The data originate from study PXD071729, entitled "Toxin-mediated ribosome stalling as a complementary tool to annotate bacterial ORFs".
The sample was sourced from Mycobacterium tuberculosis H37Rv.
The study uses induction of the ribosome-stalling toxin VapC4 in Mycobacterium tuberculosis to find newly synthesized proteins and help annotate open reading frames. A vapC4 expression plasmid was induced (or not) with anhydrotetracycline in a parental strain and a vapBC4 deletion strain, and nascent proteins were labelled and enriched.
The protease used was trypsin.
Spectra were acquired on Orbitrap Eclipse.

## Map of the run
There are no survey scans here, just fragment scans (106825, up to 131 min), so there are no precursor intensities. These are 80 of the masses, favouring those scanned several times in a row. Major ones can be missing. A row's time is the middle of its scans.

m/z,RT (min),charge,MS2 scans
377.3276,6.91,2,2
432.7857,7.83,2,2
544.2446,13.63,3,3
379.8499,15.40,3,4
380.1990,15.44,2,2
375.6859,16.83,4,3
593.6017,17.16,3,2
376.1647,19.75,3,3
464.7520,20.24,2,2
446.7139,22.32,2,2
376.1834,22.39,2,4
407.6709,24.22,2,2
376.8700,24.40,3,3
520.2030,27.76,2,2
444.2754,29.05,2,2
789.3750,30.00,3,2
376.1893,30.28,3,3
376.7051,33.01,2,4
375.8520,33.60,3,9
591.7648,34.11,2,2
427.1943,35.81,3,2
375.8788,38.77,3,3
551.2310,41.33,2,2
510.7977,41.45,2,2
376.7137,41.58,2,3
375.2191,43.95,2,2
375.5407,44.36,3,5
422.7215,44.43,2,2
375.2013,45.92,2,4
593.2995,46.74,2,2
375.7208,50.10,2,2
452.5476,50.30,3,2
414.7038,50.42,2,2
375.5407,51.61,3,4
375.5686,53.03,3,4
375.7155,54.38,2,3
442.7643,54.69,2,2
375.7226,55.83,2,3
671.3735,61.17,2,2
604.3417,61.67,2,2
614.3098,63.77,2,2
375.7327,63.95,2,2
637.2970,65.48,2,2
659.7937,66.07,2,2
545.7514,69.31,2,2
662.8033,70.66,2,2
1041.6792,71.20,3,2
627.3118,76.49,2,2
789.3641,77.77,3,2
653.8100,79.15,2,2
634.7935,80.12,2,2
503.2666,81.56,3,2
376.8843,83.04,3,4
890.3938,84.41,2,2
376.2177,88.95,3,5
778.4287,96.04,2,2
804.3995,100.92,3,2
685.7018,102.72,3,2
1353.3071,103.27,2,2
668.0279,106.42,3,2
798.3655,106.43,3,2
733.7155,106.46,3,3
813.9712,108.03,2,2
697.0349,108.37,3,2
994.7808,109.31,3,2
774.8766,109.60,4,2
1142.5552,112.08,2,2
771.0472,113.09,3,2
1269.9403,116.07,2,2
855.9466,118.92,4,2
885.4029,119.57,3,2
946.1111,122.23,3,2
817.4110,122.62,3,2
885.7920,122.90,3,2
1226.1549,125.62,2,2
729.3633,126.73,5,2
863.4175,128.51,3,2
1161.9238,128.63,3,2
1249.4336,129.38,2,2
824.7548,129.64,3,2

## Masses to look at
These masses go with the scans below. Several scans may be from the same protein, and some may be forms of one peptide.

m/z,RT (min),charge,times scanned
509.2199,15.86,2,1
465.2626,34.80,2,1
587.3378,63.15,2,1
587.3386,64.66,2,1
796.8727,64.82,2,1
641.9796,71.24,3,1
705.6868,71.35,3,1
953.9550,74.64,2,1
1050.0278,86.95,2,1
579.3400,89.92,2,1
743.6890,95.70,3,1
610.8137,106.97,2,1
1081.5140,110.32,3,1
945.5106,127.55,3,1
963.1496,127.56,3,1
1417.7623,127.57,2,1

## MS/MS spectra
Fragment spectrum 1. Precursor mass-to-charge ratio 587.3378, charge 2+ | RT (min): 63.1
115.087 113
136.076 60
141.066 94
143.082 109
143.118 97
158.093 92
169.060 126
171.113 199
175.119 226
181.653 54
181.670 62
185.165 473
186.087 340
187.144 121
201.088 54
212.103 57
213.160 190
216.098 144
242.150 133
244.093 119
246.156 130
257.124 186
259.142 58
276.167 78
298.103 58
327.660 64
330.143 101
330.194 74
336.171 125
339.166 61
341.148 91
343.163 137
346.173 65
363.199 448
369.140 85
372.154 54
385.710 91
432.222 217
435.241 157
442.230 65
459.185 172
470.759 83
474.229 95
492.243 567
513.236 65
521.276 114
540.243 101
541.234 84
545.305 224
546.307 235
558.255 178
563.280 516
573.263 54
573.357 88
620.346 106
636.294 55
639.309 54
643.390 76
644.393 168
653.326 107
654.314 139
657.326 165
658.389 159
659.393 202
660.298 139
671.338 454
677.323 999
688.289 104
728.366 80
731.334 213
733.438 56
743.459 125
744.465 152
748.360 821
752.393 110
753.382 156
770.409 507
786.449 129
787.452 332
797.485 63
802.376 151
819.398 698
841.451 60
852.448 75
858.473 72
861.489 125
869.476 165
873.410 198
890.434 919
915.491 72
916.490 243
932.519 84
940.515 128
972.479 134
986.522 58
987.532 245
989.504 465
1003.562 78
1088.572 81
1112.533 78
Candidate: VAAAGAIVGAVM(+15.99)K [fairly high, 90%]
From: Aspartyl/glutamyl-tRNA(Asn/Gln) amidotransferase subunit B (gatB, P9WN61)
Annotation:
- 521.276: y(5)+
- 620.346: y(6)+
- 733.438: y(7)+
- 861.489: y(9)+
- 932.519: y(10)+
- 1003.562: y(11)+
- 171.113: b(2)+
- 242.150: b(3)+
- 797.485: y(9)-CH4SO+
- 915.491: y(10)-NH3+
- 986.522: y(11)-NH3+
- 143.118: a(2)+
Likely interfering peptide: ANAEQILGEAR (2+, m/z 586.31): y(1)+ 175.119, b(2)+ 186.087, y(2)+ 246.156, b(3)+ 257.124, y(4)+ 432.222, y(5)+ 545.305, y(6)+ 658.389, y(7)+ 786.449

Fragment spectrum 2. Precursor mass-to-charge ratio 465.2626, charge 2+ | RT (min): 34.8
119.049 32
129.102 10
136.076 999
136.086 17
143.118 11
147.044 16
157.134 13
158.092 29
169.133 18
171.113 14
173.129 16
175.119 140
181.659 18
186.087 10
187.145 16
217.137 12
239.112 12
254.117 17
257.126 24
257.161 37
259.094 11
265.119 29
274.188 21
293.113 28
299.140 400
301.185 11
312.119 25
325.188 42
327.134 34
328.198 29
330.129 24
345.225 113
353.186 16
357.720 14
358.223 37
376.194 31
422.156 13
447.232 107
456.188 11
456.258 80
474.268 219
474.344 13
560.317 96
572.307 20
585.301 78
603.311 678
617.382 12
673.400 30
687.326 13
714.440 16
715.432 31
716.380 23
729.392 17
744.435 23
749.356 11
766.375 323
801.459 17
Candidate: QGAILASGGR [high, 99%]
From: Aspartyl/glutamyl-tRNA(Asn/Gln) amidotransferase subunit B (gatB, P9WN61)
Annotation:
- 175.119: y(1)+
- 376.194: y(4)+
- 447.232: y(5)+
- 560.317: y(6)+
- 673.400: y(7)+
- 744.435: y(8)+
- 801.459: y(9)+
- 186.087: b(2)+
- 257.126: b(3)+
- 328.198: y(7)-H2O++
- 239.112: b(3)-H2O+
- 353.186: b(4)-NH3+
- 158.092: a(2)+
- 456.258: precursor-H2O++
Likely interfering peptide: YYEEAVR (2+, m/z 465.22): y(2)+ 274.188, b(2)+ 327.134, y(3)+ 345.225, y(4)+ 474.268, y(5)+ 603.311, y(6)+ 766.375

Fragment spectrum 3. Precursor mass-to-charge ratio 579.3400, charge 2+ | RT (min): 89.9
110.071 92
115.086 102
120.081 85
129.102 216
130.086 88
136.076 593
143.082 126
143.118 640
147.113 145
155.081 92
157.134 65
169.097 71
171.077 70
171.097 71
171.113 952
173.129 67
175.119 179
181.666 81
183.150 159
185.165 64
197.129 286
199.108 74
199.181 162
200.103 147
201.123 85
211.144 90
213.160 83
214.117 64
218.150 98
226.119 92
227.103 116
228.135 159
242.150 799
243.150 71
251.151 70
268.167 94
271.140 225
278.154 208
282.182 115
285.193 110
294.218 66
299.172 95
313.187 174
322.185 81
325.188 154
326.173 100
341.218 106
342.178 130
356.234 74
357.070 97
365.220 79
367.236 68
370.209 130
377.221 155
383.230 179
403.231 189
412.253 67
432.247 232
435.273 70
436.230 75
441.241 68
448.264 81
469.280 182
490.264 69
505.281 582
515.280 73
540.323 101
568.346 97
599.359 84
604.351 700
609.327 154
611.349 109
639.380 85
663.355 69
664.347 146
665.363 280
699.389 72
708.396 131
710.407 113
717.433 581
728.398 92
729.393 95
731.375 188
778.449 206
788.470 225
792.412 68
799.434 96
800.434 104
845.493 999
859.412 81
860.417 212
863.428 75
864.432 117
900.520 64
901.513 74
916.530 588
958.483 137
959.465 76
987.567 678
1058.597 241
Against scan 1, the neutral mass is about 16.00 Da lighter. Shared peaks include scan 1's b(2)+ and b(3)+. Shifted by that mass: that scan's y(5)+ to 505.281, y(6)+ to 604.351, y(7)+ to 717.433, y(9)+ to 845.493, y(10)+ to 916.530.
Candidate: VAAAGAIVGAVMK [high, 99%]
From: Aspartyl/glutamyl-tRNA(Asn/Gln) amidotransferase subunit B (gatB, P9WN61)
Annotation:
- 147.113: y(1)+
- 278.154: y(2)+
- 377.221: y(3)+
- 448.264: y(4)+
- 505.281: y(5)+
- 604.351: y(6)+
- 717.433: y(7)+
- 788.470: y(8)+
- 845.493: y(9)+
- 916.530: y(10)+
- 987.567: y(11)+
- 1058.597: y(12)+
- 171.113: b(2)+
- 242.150: b(3)+
- 313.187: b(4)+
- 370.209: b(5)+
- 441.241: b(6)+
- 129.102: y(1)-H2O+
- 130.086: y(1)-NH3+
- 143.118: a(2)+
- 285.193: a(4)+
- 115.086: int. AA-CO
- 143.082: int. AA
- 185.165: int. IV-CO
- 200.103: int. AAG
- 213.160: int. IV
- 214.117: int. AAA
- 228.135: int. VGA
- 271.140: int. AAAG
- 341.218: int. GAIV
Likely interfering peptide: PIATPEVYAEM(+15.99)LGQAK (3+, m/z 578.63): b(2)+ 211.144, y(2)+ 218.150, b(3)+ 282.182, b(4)+ 383.230, y(4)+ 403.231, b(6)+ 609.327, b(7)+ 708.396, y(8)+ 863.428

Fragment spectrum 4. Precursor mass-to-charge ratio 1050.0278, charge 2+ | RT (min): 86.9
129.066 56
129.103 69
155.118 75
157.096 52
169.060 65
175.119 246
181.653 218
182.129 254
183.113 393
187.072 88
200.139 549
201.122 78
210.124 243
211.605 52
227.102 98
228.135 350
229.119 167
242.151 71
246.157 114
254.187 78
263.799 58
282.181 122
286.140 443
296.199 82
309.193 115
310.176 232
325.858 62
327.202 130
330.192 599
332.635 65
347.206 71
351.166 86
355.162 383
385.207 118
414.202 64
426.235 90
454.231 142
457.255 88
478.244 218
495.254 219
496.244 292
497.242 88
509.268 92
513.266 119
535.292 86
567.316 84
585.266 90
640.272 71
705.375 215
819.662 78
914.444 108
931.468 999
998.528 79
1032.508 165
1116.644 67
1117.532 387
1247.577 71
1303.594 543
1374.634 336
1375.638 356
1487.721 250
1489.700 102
Candidate: QVVEGVLAGEGEPEQVMTAR [high, 99%]
From: Aspartyl/glutamyl-tRNA(Asn/Gln) amidotransferase subunit B (gatB, P9WN61)
Annotation:
- 175.119: y(1)+
- 246.157: y(2)+
- 347.206: y(3)+
- 478.244: y(4)+
- 705.375: y(6)+
- 931.468: y(8)+
- 1117.532: y(10)+
- 1303.594: y(12)+
- 1374.634: y(13)+
- 1487.721: y(14)+
- 228.135: b(2)+
- 327.202: b(3)+
- 513.266: b(5)+
- 914.444: y(8)-NH3+
- 210.124: b(2)-H2O+
- 309.193: b(3)-H2O+
- 310.176: b(3)-NH3+
- 495.254: b(5)-H2O+
- 496.244: b(5)-NH3+
- 200.139: a(2)+
- 129.066: int. AG
- 129.103: int. GV-CO
- 157.096: int. GV
- 169.060: int. EG-H2O
- 187.072: int. EG
- 201.122: int. VE-CO
- 227.102: int. EP
- 229.119: int. VE
- 242.151: int. LAG
- 286.140: int. VEG
- 355.162: int. PEQ
- 385.207: int. VVEG
- 454.231: int. PEQV
- 1375.638: y(13)+ M+1

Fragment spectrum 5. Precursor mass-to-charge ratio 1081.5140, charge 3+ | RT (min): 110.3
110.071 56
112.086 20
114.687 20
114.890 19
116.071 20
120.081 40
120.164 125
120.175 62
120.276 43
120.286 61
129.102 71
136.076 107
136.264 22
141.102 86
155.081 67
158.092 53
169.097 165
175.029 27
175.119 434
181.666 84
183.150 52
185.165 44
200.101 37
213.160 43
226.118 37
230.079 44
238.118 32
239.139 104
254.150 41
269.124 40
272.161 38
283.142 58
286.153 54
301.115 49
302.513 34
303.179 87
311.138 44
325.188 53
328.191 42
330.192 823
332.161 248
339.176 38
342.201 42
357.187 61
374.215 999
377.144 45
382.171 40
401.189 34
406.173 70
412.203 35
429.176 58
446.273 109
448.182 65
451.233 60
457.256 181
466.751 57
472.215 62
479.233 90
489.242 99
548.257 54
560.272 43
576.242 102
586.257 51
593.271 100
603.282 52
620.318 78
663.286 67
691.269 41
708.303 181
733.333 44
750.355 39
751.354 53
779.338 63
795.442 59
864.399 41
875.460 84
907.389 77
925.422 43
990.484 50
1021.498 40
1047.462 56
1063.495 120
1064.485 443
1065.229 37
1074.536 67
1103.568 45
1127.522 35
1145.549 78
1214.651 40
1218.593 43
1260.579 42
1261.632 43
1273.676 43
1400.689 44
Candidate: NYQISQYDEPIAINGYLDAPLEDGTTWR [fairly high, 90%]
From: Aspartyl/glutamyl-tRNA(Asn/Gln) amidotransferase subunit B (gatB, P9WN61)
Annotation:
- 175.119: y(1)+
- 620.318: y(5)+
- 864.399: y(7)+
- 489.242: y(8)++
- 1074.536: y(9)+
- 1145.549: y(10)+
- 1260.579: y(11)+
- 406.173: b(3)+
- 158.092: y(1)-NH3+
- 603.282: y(5)-NH3+
- 112.086: immonium R-NH3
- 136.076: immonium Y

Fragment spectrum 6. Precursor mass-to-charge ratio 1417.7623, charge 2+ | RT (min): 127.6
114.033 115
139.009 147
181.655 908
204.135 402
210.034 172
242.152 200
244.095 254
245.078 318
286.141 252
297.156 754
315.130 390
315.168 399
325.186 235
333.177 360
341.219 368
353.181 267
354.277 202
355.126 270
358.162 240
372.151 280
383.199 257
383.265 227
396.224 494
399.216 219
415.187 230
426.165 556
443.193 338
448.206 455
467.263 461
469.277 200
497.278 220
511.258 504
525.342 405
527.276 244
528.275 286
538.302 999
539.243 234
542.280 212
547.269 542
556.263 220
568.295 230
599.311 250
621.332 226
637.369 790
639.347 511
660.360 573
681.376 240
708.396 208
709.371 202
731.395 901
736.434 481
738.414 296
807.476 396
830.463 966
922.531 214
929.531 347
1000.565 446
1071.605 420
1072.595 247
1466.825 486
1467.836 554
Candidate: ANEAGIGLDELAITPAQVAAVVALVDEGK [high, 99%]
From: Aspartyl/glutamyl-tRNA(Asn/Gln) amidotransferase subunit B (gatB, P9WN61)
Annotation:
- 204.135: y(2)+
- 333.177: y(3)+
- 448.206: y(4)+
- 547.269: y(5)+
- 660.360: y(6)+
- 731.395: y(7)+
- 830.463: y(8)+
- 929.531: y(9)+
- 1000.565: y(10)+
- 1071.605: y(11)+
- 1466.825: y(15)+
- 315.130: b(3)+
- 443.193: b(5)+
- 315.168: y(3)-H2O+
- 426.165: b(5)-NH3+
- 539.243: b(6)-NH3+
- 242.152: int. AGI
- 286.141: int. GLD
- 297.156: int. PAQ
- 341.219: int. GIGL
- 358.162: int. LDE
- 372.151: int. NEAG
- 383.265: int. VVAL
- 396.224: int. PAQV
- 467.263: int. PAQVA
- 538.302: int. PAQVAA
- 1467.836: y(15)+ M+1

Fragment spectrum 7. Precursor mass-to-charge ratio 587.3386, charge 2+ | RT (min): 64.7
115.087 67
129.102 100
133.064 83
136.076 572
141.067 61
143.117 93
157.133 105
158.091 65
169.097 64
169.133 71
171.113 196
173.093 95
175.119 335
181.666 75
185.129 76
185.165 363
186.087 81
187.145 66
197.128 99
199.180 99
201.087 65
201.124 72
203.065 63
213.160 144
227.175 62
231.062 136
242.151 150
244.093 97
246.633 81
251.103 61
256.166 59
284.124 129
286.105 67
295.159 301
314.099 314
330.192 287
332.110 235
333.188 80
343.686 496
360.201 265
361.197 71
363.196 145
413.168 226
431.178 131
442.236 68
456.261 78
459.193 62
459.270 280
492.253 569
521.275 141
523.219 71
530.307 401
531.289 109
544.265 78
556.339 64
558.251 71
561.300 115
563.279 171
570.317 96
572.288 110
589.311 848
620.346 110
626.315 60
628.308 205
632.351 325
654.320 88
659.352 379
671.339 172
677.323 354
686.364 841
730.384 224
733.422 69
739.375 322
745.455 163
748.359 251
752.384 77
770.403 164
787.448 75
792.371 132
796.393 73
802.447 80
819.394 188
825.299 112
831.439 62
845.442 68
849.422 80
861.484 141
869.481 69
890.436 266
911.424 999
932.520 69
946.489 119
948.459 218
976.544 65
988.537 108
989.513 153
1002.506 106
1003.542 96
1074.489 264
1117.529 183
The same precursor as scan 1, but 2 min later. The peaks in common include that scan's b(2)+, b(3)+, y(5)+, y(6)+, y(7)+, y(9)+, y(10)+ and y(11)+.
Candidate: VAAAGAIVGAVM(+15.99)K [fairly high, 90%]
From: Aspartyl/glutamyl-tRNA(Asn/Gln) amidotransferase subunit B (gatB, P9WN61)
Annotation:
- 521.275: y(5)+
- 620.346: y(6)+
- 733.422: y(7)+
- 861.484: y(9)+
- 932.520: y(10)+
- 1003.542: y(11)+
- 171.113: b(2)+
- 242.151: b(3)+
- 129.102: y(1)-H2O+
- 787.448: y(8)-NH3+
- 143.117: a(2)+

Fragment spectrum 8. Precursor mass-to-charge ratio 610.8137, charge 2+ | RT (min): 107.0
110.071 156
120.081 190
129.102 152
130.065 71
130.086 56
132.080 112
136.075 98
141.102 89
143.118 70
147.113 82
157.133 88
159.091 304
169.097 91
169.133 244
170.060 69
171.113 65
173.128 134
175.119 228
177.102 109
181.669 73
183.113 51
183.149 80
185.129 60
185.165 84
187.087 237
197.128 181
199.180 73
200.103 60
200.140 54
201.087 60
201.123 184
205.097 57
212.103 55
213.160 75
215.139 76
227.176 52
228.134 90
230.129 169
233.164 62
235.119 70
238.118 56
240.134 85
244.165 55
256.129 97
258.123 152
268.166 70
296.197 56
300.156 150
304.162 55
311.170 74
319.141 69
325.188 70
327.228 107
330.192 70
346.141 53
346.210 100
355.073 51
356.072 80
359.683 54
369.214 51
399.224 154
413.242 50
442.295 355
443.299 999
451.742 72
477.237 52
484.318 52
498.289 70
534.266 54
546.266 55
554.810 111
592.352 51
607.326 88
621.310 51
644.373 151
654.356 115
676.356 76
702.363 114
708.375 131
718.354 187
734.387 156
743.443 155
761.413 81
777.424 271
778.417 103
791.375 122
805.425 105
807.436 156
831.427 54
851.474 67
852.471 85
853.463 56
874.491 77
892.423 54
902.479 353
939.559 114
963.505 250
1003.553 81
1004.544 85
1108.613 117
Candidate: AWWGNFLAQK [fairly high, 90%]
From: Aspartyl/glutamyl-tRNA(Asn/Gln) amidotransferase subunit B (gatB, P9WN61)
Annotation:
- 147.113: y(1)+
- 346.210: y(3)+
- 777.424: y(7)+
- 963.505: y(8)+
- 258.123: b(2)+
- 129.102: y(1)-H2O+
- 130.086: y(1)-NH3+
- 230.129: a(2)+
- 120.081: immonium F
- 159.091: immonium W

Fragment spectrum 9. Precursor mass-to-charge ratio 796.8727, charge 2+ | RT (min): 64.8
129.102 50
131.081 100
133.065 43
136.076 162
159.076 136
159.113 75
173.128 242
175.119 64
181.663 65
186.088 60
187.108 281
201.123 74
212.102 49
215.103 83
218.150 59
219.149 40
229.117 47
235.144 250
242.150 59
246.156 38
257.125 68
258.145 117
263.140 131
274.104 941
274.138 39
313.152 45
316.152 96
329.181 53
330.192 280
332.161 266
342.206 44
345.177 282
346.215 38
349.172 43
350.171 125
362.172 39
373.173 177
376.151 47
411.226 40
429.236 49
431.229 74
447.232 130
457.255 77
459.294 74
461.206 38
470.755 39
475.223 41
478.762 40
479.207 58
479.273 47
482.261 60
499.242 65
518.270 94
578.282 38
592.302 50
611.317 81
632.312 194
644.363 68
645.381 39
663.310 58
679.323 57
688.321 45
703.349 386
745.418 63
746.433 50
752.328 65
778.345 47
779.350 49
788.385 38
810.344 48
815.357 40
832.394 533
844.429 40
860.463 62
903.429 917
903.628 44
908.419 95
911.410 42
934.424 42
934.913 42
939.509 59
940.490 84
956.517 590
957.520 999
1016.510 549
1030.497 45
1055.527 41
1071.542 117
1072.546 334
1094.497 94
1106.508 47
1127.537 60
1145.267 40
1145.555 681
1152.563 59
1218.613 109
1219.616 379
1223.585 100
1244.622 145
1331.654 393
Candidate: IQQEWGVSDEVM(+15.99)R [fairly high, 90%]
From: Aspartyl/glutamyl-tRNA(Asn/Gln) amidotransferase subunit B (gatB, P9WN61)
Annotation:
- 175.119: y(1)+
- 752.328: y(6)+
- 908.419: y(8)+
- 1094.497: y(9)+
- 242.150: b(2)+
- 1030.497: y(9)-CH4SO+
Likely interfering peptide: VYSVELAEANASNAR (2+, m/z 797.40): y(2)+ 246.156, b(2)+ 263.140, b(3)+ 350.171, y(4)+ 447.232, y(5)+ 518.270, b(5)+ 578.282, y(6)+ 632.312, y(7)+ 703.349, y(8)+ 832.394, y(9)+ 903.429, y(10)+ 1016.510, y(11)+ 1145.555, y(12)+ 1244.622, y(13)+ 1331.654

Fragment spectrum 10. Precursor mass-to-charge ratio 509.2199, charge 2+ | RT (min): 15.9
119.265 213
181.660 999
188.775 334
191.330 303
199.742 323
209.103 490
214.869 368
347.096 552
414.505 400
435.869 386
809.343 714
Candidate: AHMEEDTGK [low, 60%]
From: Aspartyl/glutamyl-tRNA(Asn/Gln) amidotransferase subunit B (gatB, P9WN61), if the peptide is right
Annotation:
- 809.343: y(7)+
- 209.103: b(2)+

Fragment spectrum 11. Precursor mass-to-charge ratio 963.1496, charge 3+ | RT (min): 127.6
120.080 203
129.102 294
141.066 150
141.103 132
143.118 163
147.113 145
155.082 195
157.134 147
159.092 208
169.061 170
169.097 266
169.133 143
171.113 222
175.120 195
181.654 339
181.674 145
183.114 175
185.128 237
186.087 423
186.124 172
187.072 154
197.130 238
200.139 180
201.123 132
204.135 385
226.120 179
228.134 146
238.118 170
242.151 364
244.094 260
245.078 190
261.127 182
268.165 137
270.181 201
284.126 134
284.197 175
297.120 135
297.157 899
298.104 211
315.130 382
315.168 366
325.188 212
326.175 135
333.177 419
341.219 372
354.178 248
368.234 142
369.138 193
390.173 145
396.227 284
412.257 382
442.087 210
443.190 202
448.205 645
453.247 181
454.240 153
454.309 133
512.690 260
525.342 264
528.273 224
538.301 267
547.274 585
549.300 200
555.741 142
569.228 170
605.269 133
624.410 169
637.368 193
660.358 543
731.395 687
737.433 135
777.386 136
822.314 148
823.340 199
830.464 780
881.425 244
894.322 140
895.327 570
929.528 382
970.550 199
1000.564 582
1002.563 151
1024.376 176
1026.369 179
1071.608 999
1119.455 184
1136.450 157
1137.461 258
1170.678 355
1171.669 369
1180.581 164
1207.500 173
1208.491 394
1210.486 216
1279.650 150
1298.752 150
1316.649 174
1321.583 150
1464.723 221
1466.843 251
Relative to scan 6, the neutral mass is about 52.92 Da heavier. Shared peaks include that scan's y(4)+, y(5)+, y(6)+, y(7)+, y(8)+, y(9)+, y(10)+ and y(11)+.
Candidate: ANEAGIGLDELAITPAQVAAVVALVDEGK with an iron(III) ion in place of three protons (+52.911 Da) (unlocalised) [fairly high, 90%]
From: Aspartyl/glutamyl-tRNA(Asn/Gln) amidotransferase subunit B (gatB, P9WN61)
Annotation:
- 147.113: y(1)+
- 204.135: y(2)+
- 333.177: y(3)+
- 448.205: y(4)+
- 547.274: y(5)+
- 660.358: y(6)+
- 731.395: y(7)+
- 830.464: y(8)+
- 929.528: y(9)+
- 1000.564: y(10)+
- 1071.608: y(11)+
- 1170.678: y(12)+
- 186.087: b(2)+
- 315.130: b(3)+
- 443.190: b(5)+
- 894.322: b(9)+
- 1136.450: b(11)+
- 129.102: y(1)-H2O+
- 186.124: y(2)-H2O+
- 315.168: y(3)-H2O+
- 169.061: b(2)-NH3+
- 297.120: b(3)-H2O+
- 298.104: b(3)-NH3+
- 369.138: b(4)-NH3+
- 228.134: int. GIG
- 242.151: int. AGI
- 270.181: int. AVV
- 284.197: int. IGL
- 297.157: int. PAQ
- 341.219: int. GIGL
- 396.227: int. PAQV
- 538.301: int. PAQVAA

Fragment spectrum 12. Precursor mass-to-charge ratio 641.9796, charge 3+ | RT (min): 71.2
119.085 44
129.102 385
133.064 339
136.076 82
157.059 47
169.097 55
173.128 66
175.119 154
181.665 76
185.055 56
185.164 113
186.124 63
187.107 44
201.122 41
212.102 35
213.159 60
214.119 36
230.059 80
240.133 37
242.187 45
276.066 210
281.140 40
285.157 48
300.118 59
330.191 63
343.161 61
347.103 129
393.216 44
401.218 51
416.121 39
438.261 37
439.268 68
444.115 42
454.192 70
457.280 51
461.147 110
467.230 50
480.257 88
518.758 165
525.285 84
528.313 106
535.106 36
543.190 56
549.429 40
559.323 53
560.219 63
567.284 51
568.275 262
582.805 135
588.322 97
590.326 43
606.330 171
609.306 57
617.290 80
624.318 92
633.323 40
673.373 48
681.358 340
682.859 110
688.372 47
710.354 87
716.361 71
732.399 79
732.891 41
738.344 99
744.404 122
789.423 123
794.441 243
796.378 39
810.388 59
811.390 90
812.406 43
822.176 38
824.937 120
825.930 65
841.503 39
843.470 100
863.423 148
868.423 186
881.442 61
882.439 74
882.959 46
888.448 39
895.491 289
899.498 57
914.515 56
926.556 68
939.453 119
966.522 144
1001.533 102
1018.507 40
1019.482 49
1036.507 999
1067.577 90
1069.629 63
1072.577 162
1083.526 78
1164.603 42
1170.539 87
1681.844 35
Candidate: C(+57.02)DANVSLKPAGTTEFGTR [high, 99%]
From: Aspartyl/glutamyl-tRNA(Asn/Gln) amidotransferase subunit B (gatB, P9WN61)
Annotation:
- 175.119: y(1)+
- 480.257: y(4)+
- 609.306: y(5)+
- 710.354: y(6)+
- 811.390: y(7)+
- 868.423: y(8)+
- 939.453: y(9)+
- 1036.507: y(10)+
- 518.758: y(10)++
- 1164.603: y(11)+
- 582.805: y(11)++
- 682.859: y(13)++
- 732.399: y(14)++
- 789.423: y(15)++
- 824.937: y(16)++
- 276.066: b(2)+
- 347.103: b(3)+
- 461.147: b(4)+
- 560.219: b(5)+
- 796.378: b(15)++
- 1018.507: y(10)-H2O+
- 1019.482: y(10)-NH3+
- 444.115: b(4)-NH3+
- 543.190: b(5)-NH3+
- 285.157: int. ANV

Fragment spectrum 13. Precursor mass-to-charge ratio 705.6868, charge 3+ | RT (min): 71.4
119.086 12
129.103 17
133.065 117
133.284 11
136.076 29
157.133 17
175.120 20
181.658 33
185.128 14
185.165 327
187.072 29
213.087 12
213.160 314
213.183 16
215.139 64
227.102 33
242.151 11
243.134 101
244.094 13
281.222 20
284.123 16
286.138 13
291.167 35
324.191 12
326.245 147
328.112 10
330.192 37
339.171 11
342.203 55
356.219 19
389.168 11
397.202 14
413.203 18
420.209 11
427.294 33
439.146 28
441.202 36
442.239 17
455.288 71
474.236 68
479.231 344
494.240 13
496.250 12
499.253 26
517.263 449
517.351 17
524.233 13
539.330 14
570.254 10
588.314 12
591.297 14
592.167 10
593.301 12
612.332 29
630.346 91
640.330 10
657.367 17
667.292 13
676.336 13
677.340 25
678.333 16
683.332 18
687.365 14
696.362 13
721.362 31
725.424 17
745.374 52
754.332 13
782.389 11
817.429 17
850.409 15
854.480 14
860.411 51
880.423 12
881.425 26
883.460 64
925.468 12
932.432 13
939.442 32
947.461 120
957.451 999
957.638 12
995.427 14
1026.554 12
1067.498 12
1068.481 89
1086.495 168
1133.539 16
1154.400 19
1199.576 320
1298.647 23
Relative to scan 4, the neutral mass is about 16.00 Da heavier. The peaks in common include scan 4's y(1)+. Moved by the same mass: scan 4's y(4)+ to 494.240, y(6)+ to 721.362, y(8)+ to 947.461, y(10)+ to 1133.539.
Candidate: QVVEGVLAGEGEPEQVM(+15.99)TAR [fairly high, 90%]
From: Aspartyl/glutamyl-tRNA(Asn/Gln) amidotransferase subunit B (gatB, P9WN61)
Annotation:
- 175.120: y(1)+
- 494.240: y(4)+
- 593.301: y(5)+
- 721.362: y(6)+
- 850.409: y(7)+
- 947.461: y(8)+
- 474.236: y(8)++
- 1133.539: y(10)+
- 612.332: b(6)+
- 725.424: b(7)+
- 657.367: y(6)-CH4SO+
- 883.460: y(8)-CH4SO+
- 442.239: y(8)-CH4SO++
- 496.250: b(5)-NH3+
Likely interfering peptide: IVLEPDDIPESGK (2+, m/z 706.37): b(2)+ 213.160, y(3)+ 291.167, b(3)+ 326.245, y(4)+ 420.209, b(4)+ 455.288, y(5)+ 517.263, y(6)+ 630.346, y(7)+ 745.374, b(7)+ 782.389, y(9)+ 957.451, y(10)+ 1086.495, y(11)+ 1199.576, y(12)+ 1298.647

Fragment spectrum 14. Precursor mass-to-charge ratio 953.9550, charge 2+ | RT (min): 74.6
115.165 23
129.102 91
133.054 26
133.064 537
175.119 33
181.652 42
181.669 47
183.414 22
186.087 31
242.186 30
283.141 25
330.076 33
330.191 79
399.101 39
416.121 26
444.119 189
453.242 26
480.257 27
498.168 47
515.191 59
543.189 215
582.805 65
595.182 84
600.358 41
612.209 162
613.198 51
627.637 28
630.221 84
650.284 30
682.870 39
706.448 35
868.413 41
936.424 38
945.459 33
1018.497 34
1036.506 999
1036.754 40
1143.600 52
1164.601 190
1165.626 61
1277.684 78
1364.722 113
Compared with scan 12, this peptide measures about 17.02 Da lighter. The peaks in common include scan 12's y(1)+, y(4)+, y(8)+, y(10)+, y(11)+, y(11)++ and y(13)++. Shifted by that mass: that scan's b(3)+ to 330.076, b(4)+ to 444.119, b(5)+ to 543.189.
Candidate: C(+39.99)DANVSLKPAGTTEFGTR [medium, 70%]
From: Aspartyl/glutamyl-tRNA(Asn/Gln) amidotransferase subunit B (gatB, P9WN61), if the peptide is right
Annotation:
- 175.119: y(1)+
- 480.257: y(4)+
- 868.413: y(8)+
- 1036.506: y(10)+
- 1164.601: y(11)+
- 582.805: y(11)++
- 1277.684: y(12)+
- 1364.722: y(13)+
- 682.870: y(13)++
- 330.076: b(3)+
- 444.119: b(4)+
- 543.189: b(5)+
- 630.221: b(6)+
- 1018.497: y(10)-H2O+
- 612.209: b(6)-H2O+
- 613.198: b(6)-NH3+
- 416.121: a(4)+
- 515.191: a(5)+
- 186.087: int. AN
- 242.186: int. LK

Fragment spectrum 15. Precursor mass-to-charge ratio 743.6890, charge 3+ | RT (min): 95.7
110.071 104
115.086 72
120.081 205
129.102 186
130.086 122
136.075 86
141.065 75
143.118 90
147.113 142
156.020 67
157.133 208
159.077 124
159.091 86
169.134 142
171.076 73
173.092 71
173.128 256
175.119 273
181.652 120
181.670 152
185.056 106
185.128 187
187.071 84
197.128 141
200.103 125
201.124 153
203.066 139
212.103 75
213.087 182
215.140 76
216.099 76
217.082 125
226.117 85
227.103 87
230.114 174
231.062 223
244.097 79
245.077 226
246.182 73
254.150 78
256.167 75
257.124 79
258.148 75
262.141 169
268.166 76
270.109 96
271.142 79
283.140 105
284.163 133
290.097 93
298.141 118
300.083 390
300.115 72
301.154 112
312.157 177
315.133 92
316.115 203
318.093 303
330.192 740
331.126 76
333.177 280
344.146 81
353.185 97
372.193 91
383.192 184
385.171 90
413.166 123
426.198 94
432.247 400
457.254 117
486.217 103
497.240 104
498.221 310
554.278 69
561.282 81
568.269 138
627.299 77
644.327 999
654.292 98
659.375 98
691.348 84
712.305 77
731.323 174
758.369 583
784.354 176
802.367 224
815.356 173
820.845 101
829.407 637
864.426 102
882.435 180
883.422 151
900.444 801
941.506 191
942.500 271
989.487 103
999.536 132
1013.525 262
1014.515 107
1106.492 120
Candidate: DDSLTQAAVDEALAANPDVADK [high, 99%]
From: Aspartyl/glutamyl-tRNA(Asn/Gln) amidotransferase subunit B (gatB, P9WN61)
Annotation:
- 147.113: y(1)+
- 262.141: y(2)+
- 333.177: y(3)+
- 432.247: y(4)+
- 644.327: y(6)+
- 758.369: y(7)+
- 829.407: y(8)+
- 900.444: y(9)+
- 1013.525: y(10)+
- 231.062: b(2)+
- 318.093: b(3)+
- 731.323: b(7)+
- 802.367: b(8)+
- 129.102: y(1)-H2O+
- 130.086: y(1)-NH3+
- 627.299: y(6)-NH3+
- 882.435: y(9)-H2O+
- 300.083: b(3)-H2O+
- 413.166: b(4)-H2O+
- 784.354: b(8)-H2O+
- 883.422: b(9)-H2O+
- 203.066: a(2)+
- 290.097: a(3)+
- 256.167: int. ALA
- 257.124: int. AAN
- 271.142: int. QAA
- 283.140: int. ANP
- 301.154: int. TQA
- 312.157: int. PDV
- 316.115: int. DEA
- 344.146: int. VDE
- 383.192: int. PDVA
- 426.198: int. NPDV
- 498.221: int. PDVAD

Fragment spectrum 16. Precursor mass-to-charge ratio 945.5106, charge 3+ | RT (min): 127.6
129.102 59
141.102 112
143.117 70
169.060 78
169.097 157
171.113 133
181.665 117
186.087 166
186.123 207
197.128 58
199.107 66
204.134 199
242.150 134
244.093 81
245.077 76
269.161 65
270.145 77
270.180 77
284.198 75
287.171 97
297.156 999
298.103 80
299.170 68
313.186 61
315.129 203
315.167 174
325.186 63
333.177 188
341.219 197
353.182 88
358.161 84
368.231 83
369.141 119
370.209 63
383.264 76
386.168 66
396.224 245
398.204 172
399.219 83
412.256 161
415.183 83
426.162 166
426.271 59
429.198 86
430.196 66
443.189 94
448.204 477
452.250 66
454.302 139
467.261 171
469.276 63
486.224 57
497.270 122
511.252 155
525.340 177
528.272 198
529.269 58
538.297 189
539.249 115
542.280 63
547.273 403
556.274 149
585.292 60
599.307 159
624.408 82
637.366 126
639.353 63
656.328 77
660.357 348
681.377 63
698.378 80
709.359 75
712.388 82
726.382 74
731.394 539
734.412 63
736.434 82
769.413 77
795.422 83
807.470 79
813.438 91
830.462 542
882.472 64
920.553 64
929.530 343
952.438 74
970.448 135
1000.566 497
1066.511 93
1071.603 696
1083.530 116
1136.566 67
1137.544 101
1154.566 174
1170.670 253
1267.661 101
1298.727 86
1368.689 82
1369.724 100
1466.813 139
The same neutral mass as scan 6, in a different charge state and at about the same time. The peaks in common include scan 6's y(5)+, y(6)+, y(7)+, y(8)+, y(9)+, y(10)+, y(11)+ and y(15)+.
Candidate: ANEAGIGLDELAITPAQVAAVVALVDEGK [high, 99%]
From: Aspartyl/glutamyl-tRNA(Asn/Gln) amidotransferase subunit B (gatB, P9WN61)
Annotation:
- 204.134: y(2)+
- 333.177: y(3)+
- 448.204: y(4)+
- 547.273: y(5)+
- 660.357: y(6)+
- 731.394: y(7)+
- 830.462: y(8)+
- 929.530: y(9)+
- 1000.566: y(10)+
- 1071.603: y(11)+
- 1170.670: y(12)+
- 1298.727: y(13)+
- 1466.813: y(15)+
- 186.087: b(2)+
- 315.129: b(3)+
- 386.168: b(4)+
- 443.189: b(5)+
- 556.274: b(6)+
- 726.382: b(8)+
- 970.448: b(10)+
- 1083.530: b(11)+
- 1154.566: b(12)+
- 1267.661: b(13)+
- 1368.689: b(14)+
- 129.102: y(1)-H2O+
- 186.123: y(2)-H2O+
- 315.167: y(3)-H2O+
- 430.196: y(4)-H2O+
- 529.269: y(5)-H2O+
- 813.438: y(8)-NH3+
- 169.060: b(2)-NH3+
- 298.103: b(3)-NH3+
- 369.141: b(4)-NH3+
- 426.162: b(5)-NH3+
- 539.249: b(6)-NH3+
- 709.359: b(8)-NH3+
- 952.438: b(10)-H2O+
- 1066.511: b(11)-NH3+
- 1136.566: b(12)-H2O+
- 1137.544: b(12)-NH3+
- 141.102: int. PA-CO
- 143.117: int. GI-CO
- 169.097: int. PA
- 171.113: int. GI
- 199.107: int. TP
- 242.150: int. AGI
- 244.093: int. NE
- 245.077: int. DE
- 270.145: int. TPA
- 270.180: int. AVV
- 284.198: int. IGL
- 297.156: int. PAQ
- 299.170: int. AQV
- 341.219: int. GIGL
- 358.161: int. LDE
- 370.209: int. AQVA
- 383.264: int. VVAL
- 396.224: int. PAQV
- 398.204: int. TPAQ
- 415.183: int. GLDE
- 429.198: int. DELA
- 467.261: int. PAQVA
- 538.297: int. PAQVAA

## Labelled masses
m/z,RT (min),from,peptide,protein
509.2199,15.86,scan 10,AHMEEDTGK (uncertain),"gatB, if the peptide is right"
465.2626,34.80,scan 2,QGAILASGGR,gatB
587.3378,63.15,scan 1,VAAAGAIVGAVM(+15.99)K,gatB
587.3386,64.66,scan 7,VAAAGAIVGAVM(+15.99)K,gatB
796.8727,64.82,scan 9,IQQEWGVSDEVM(+15.99)R,gatB
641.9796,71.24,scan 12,C(+57.02)DANVSLKPAGTTEFGTR,gatB
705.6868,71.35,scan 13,QVVEGVLAGEGEPEQVM(+15.99)TAR,gatB
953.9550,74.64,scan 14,C(+39.99)DANVSLKPAGTTEFGTR (uncertain),"gatB, if the peptide is right"
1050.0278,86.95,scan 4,QVVEGVLAGEGEPEQVMTAR,gatB
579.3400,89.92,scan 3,VAAAGAIVGAVMK,gatB
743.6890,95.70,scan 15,DDSLTQAAVDEALAANPDVADK,gatB
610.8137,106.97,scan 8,AWWGNFLAQK,gatB
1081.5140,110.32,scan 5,NYQISQYDEPIAINGYLDAPLEDGTTWR,gatB
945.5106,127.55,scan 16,ANEAGIGLDELAITPAQVAAVVALVDEGK,gatB
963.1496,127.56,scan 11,"ANEAGIGLDELAITPAQVAAVVALVDEGK and an iron(III) ion in place of three protons (+52.911 Da), position not fixed by the fragments",gatB
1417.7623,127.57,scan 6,ANEAGIGLDELAITPAQVAAVVALVDEGK,gatB

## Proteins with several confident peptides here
- Scans 1, 2, 3, 4, 5, 6, 7, 8, 9, 11, 12, 13, 15 and 16: 9 peptides of Aspartyl/glutamyl-tRNA(Asn/Gln) amidotransferase subunit B (gatB, P9WN61). These scans cover residues 111-138, 227-244, 267-276, 338-350, 376-414, 422-441, 448-469 and 475-487 of its 509 residues. Scans 10 and 14 may belong here too.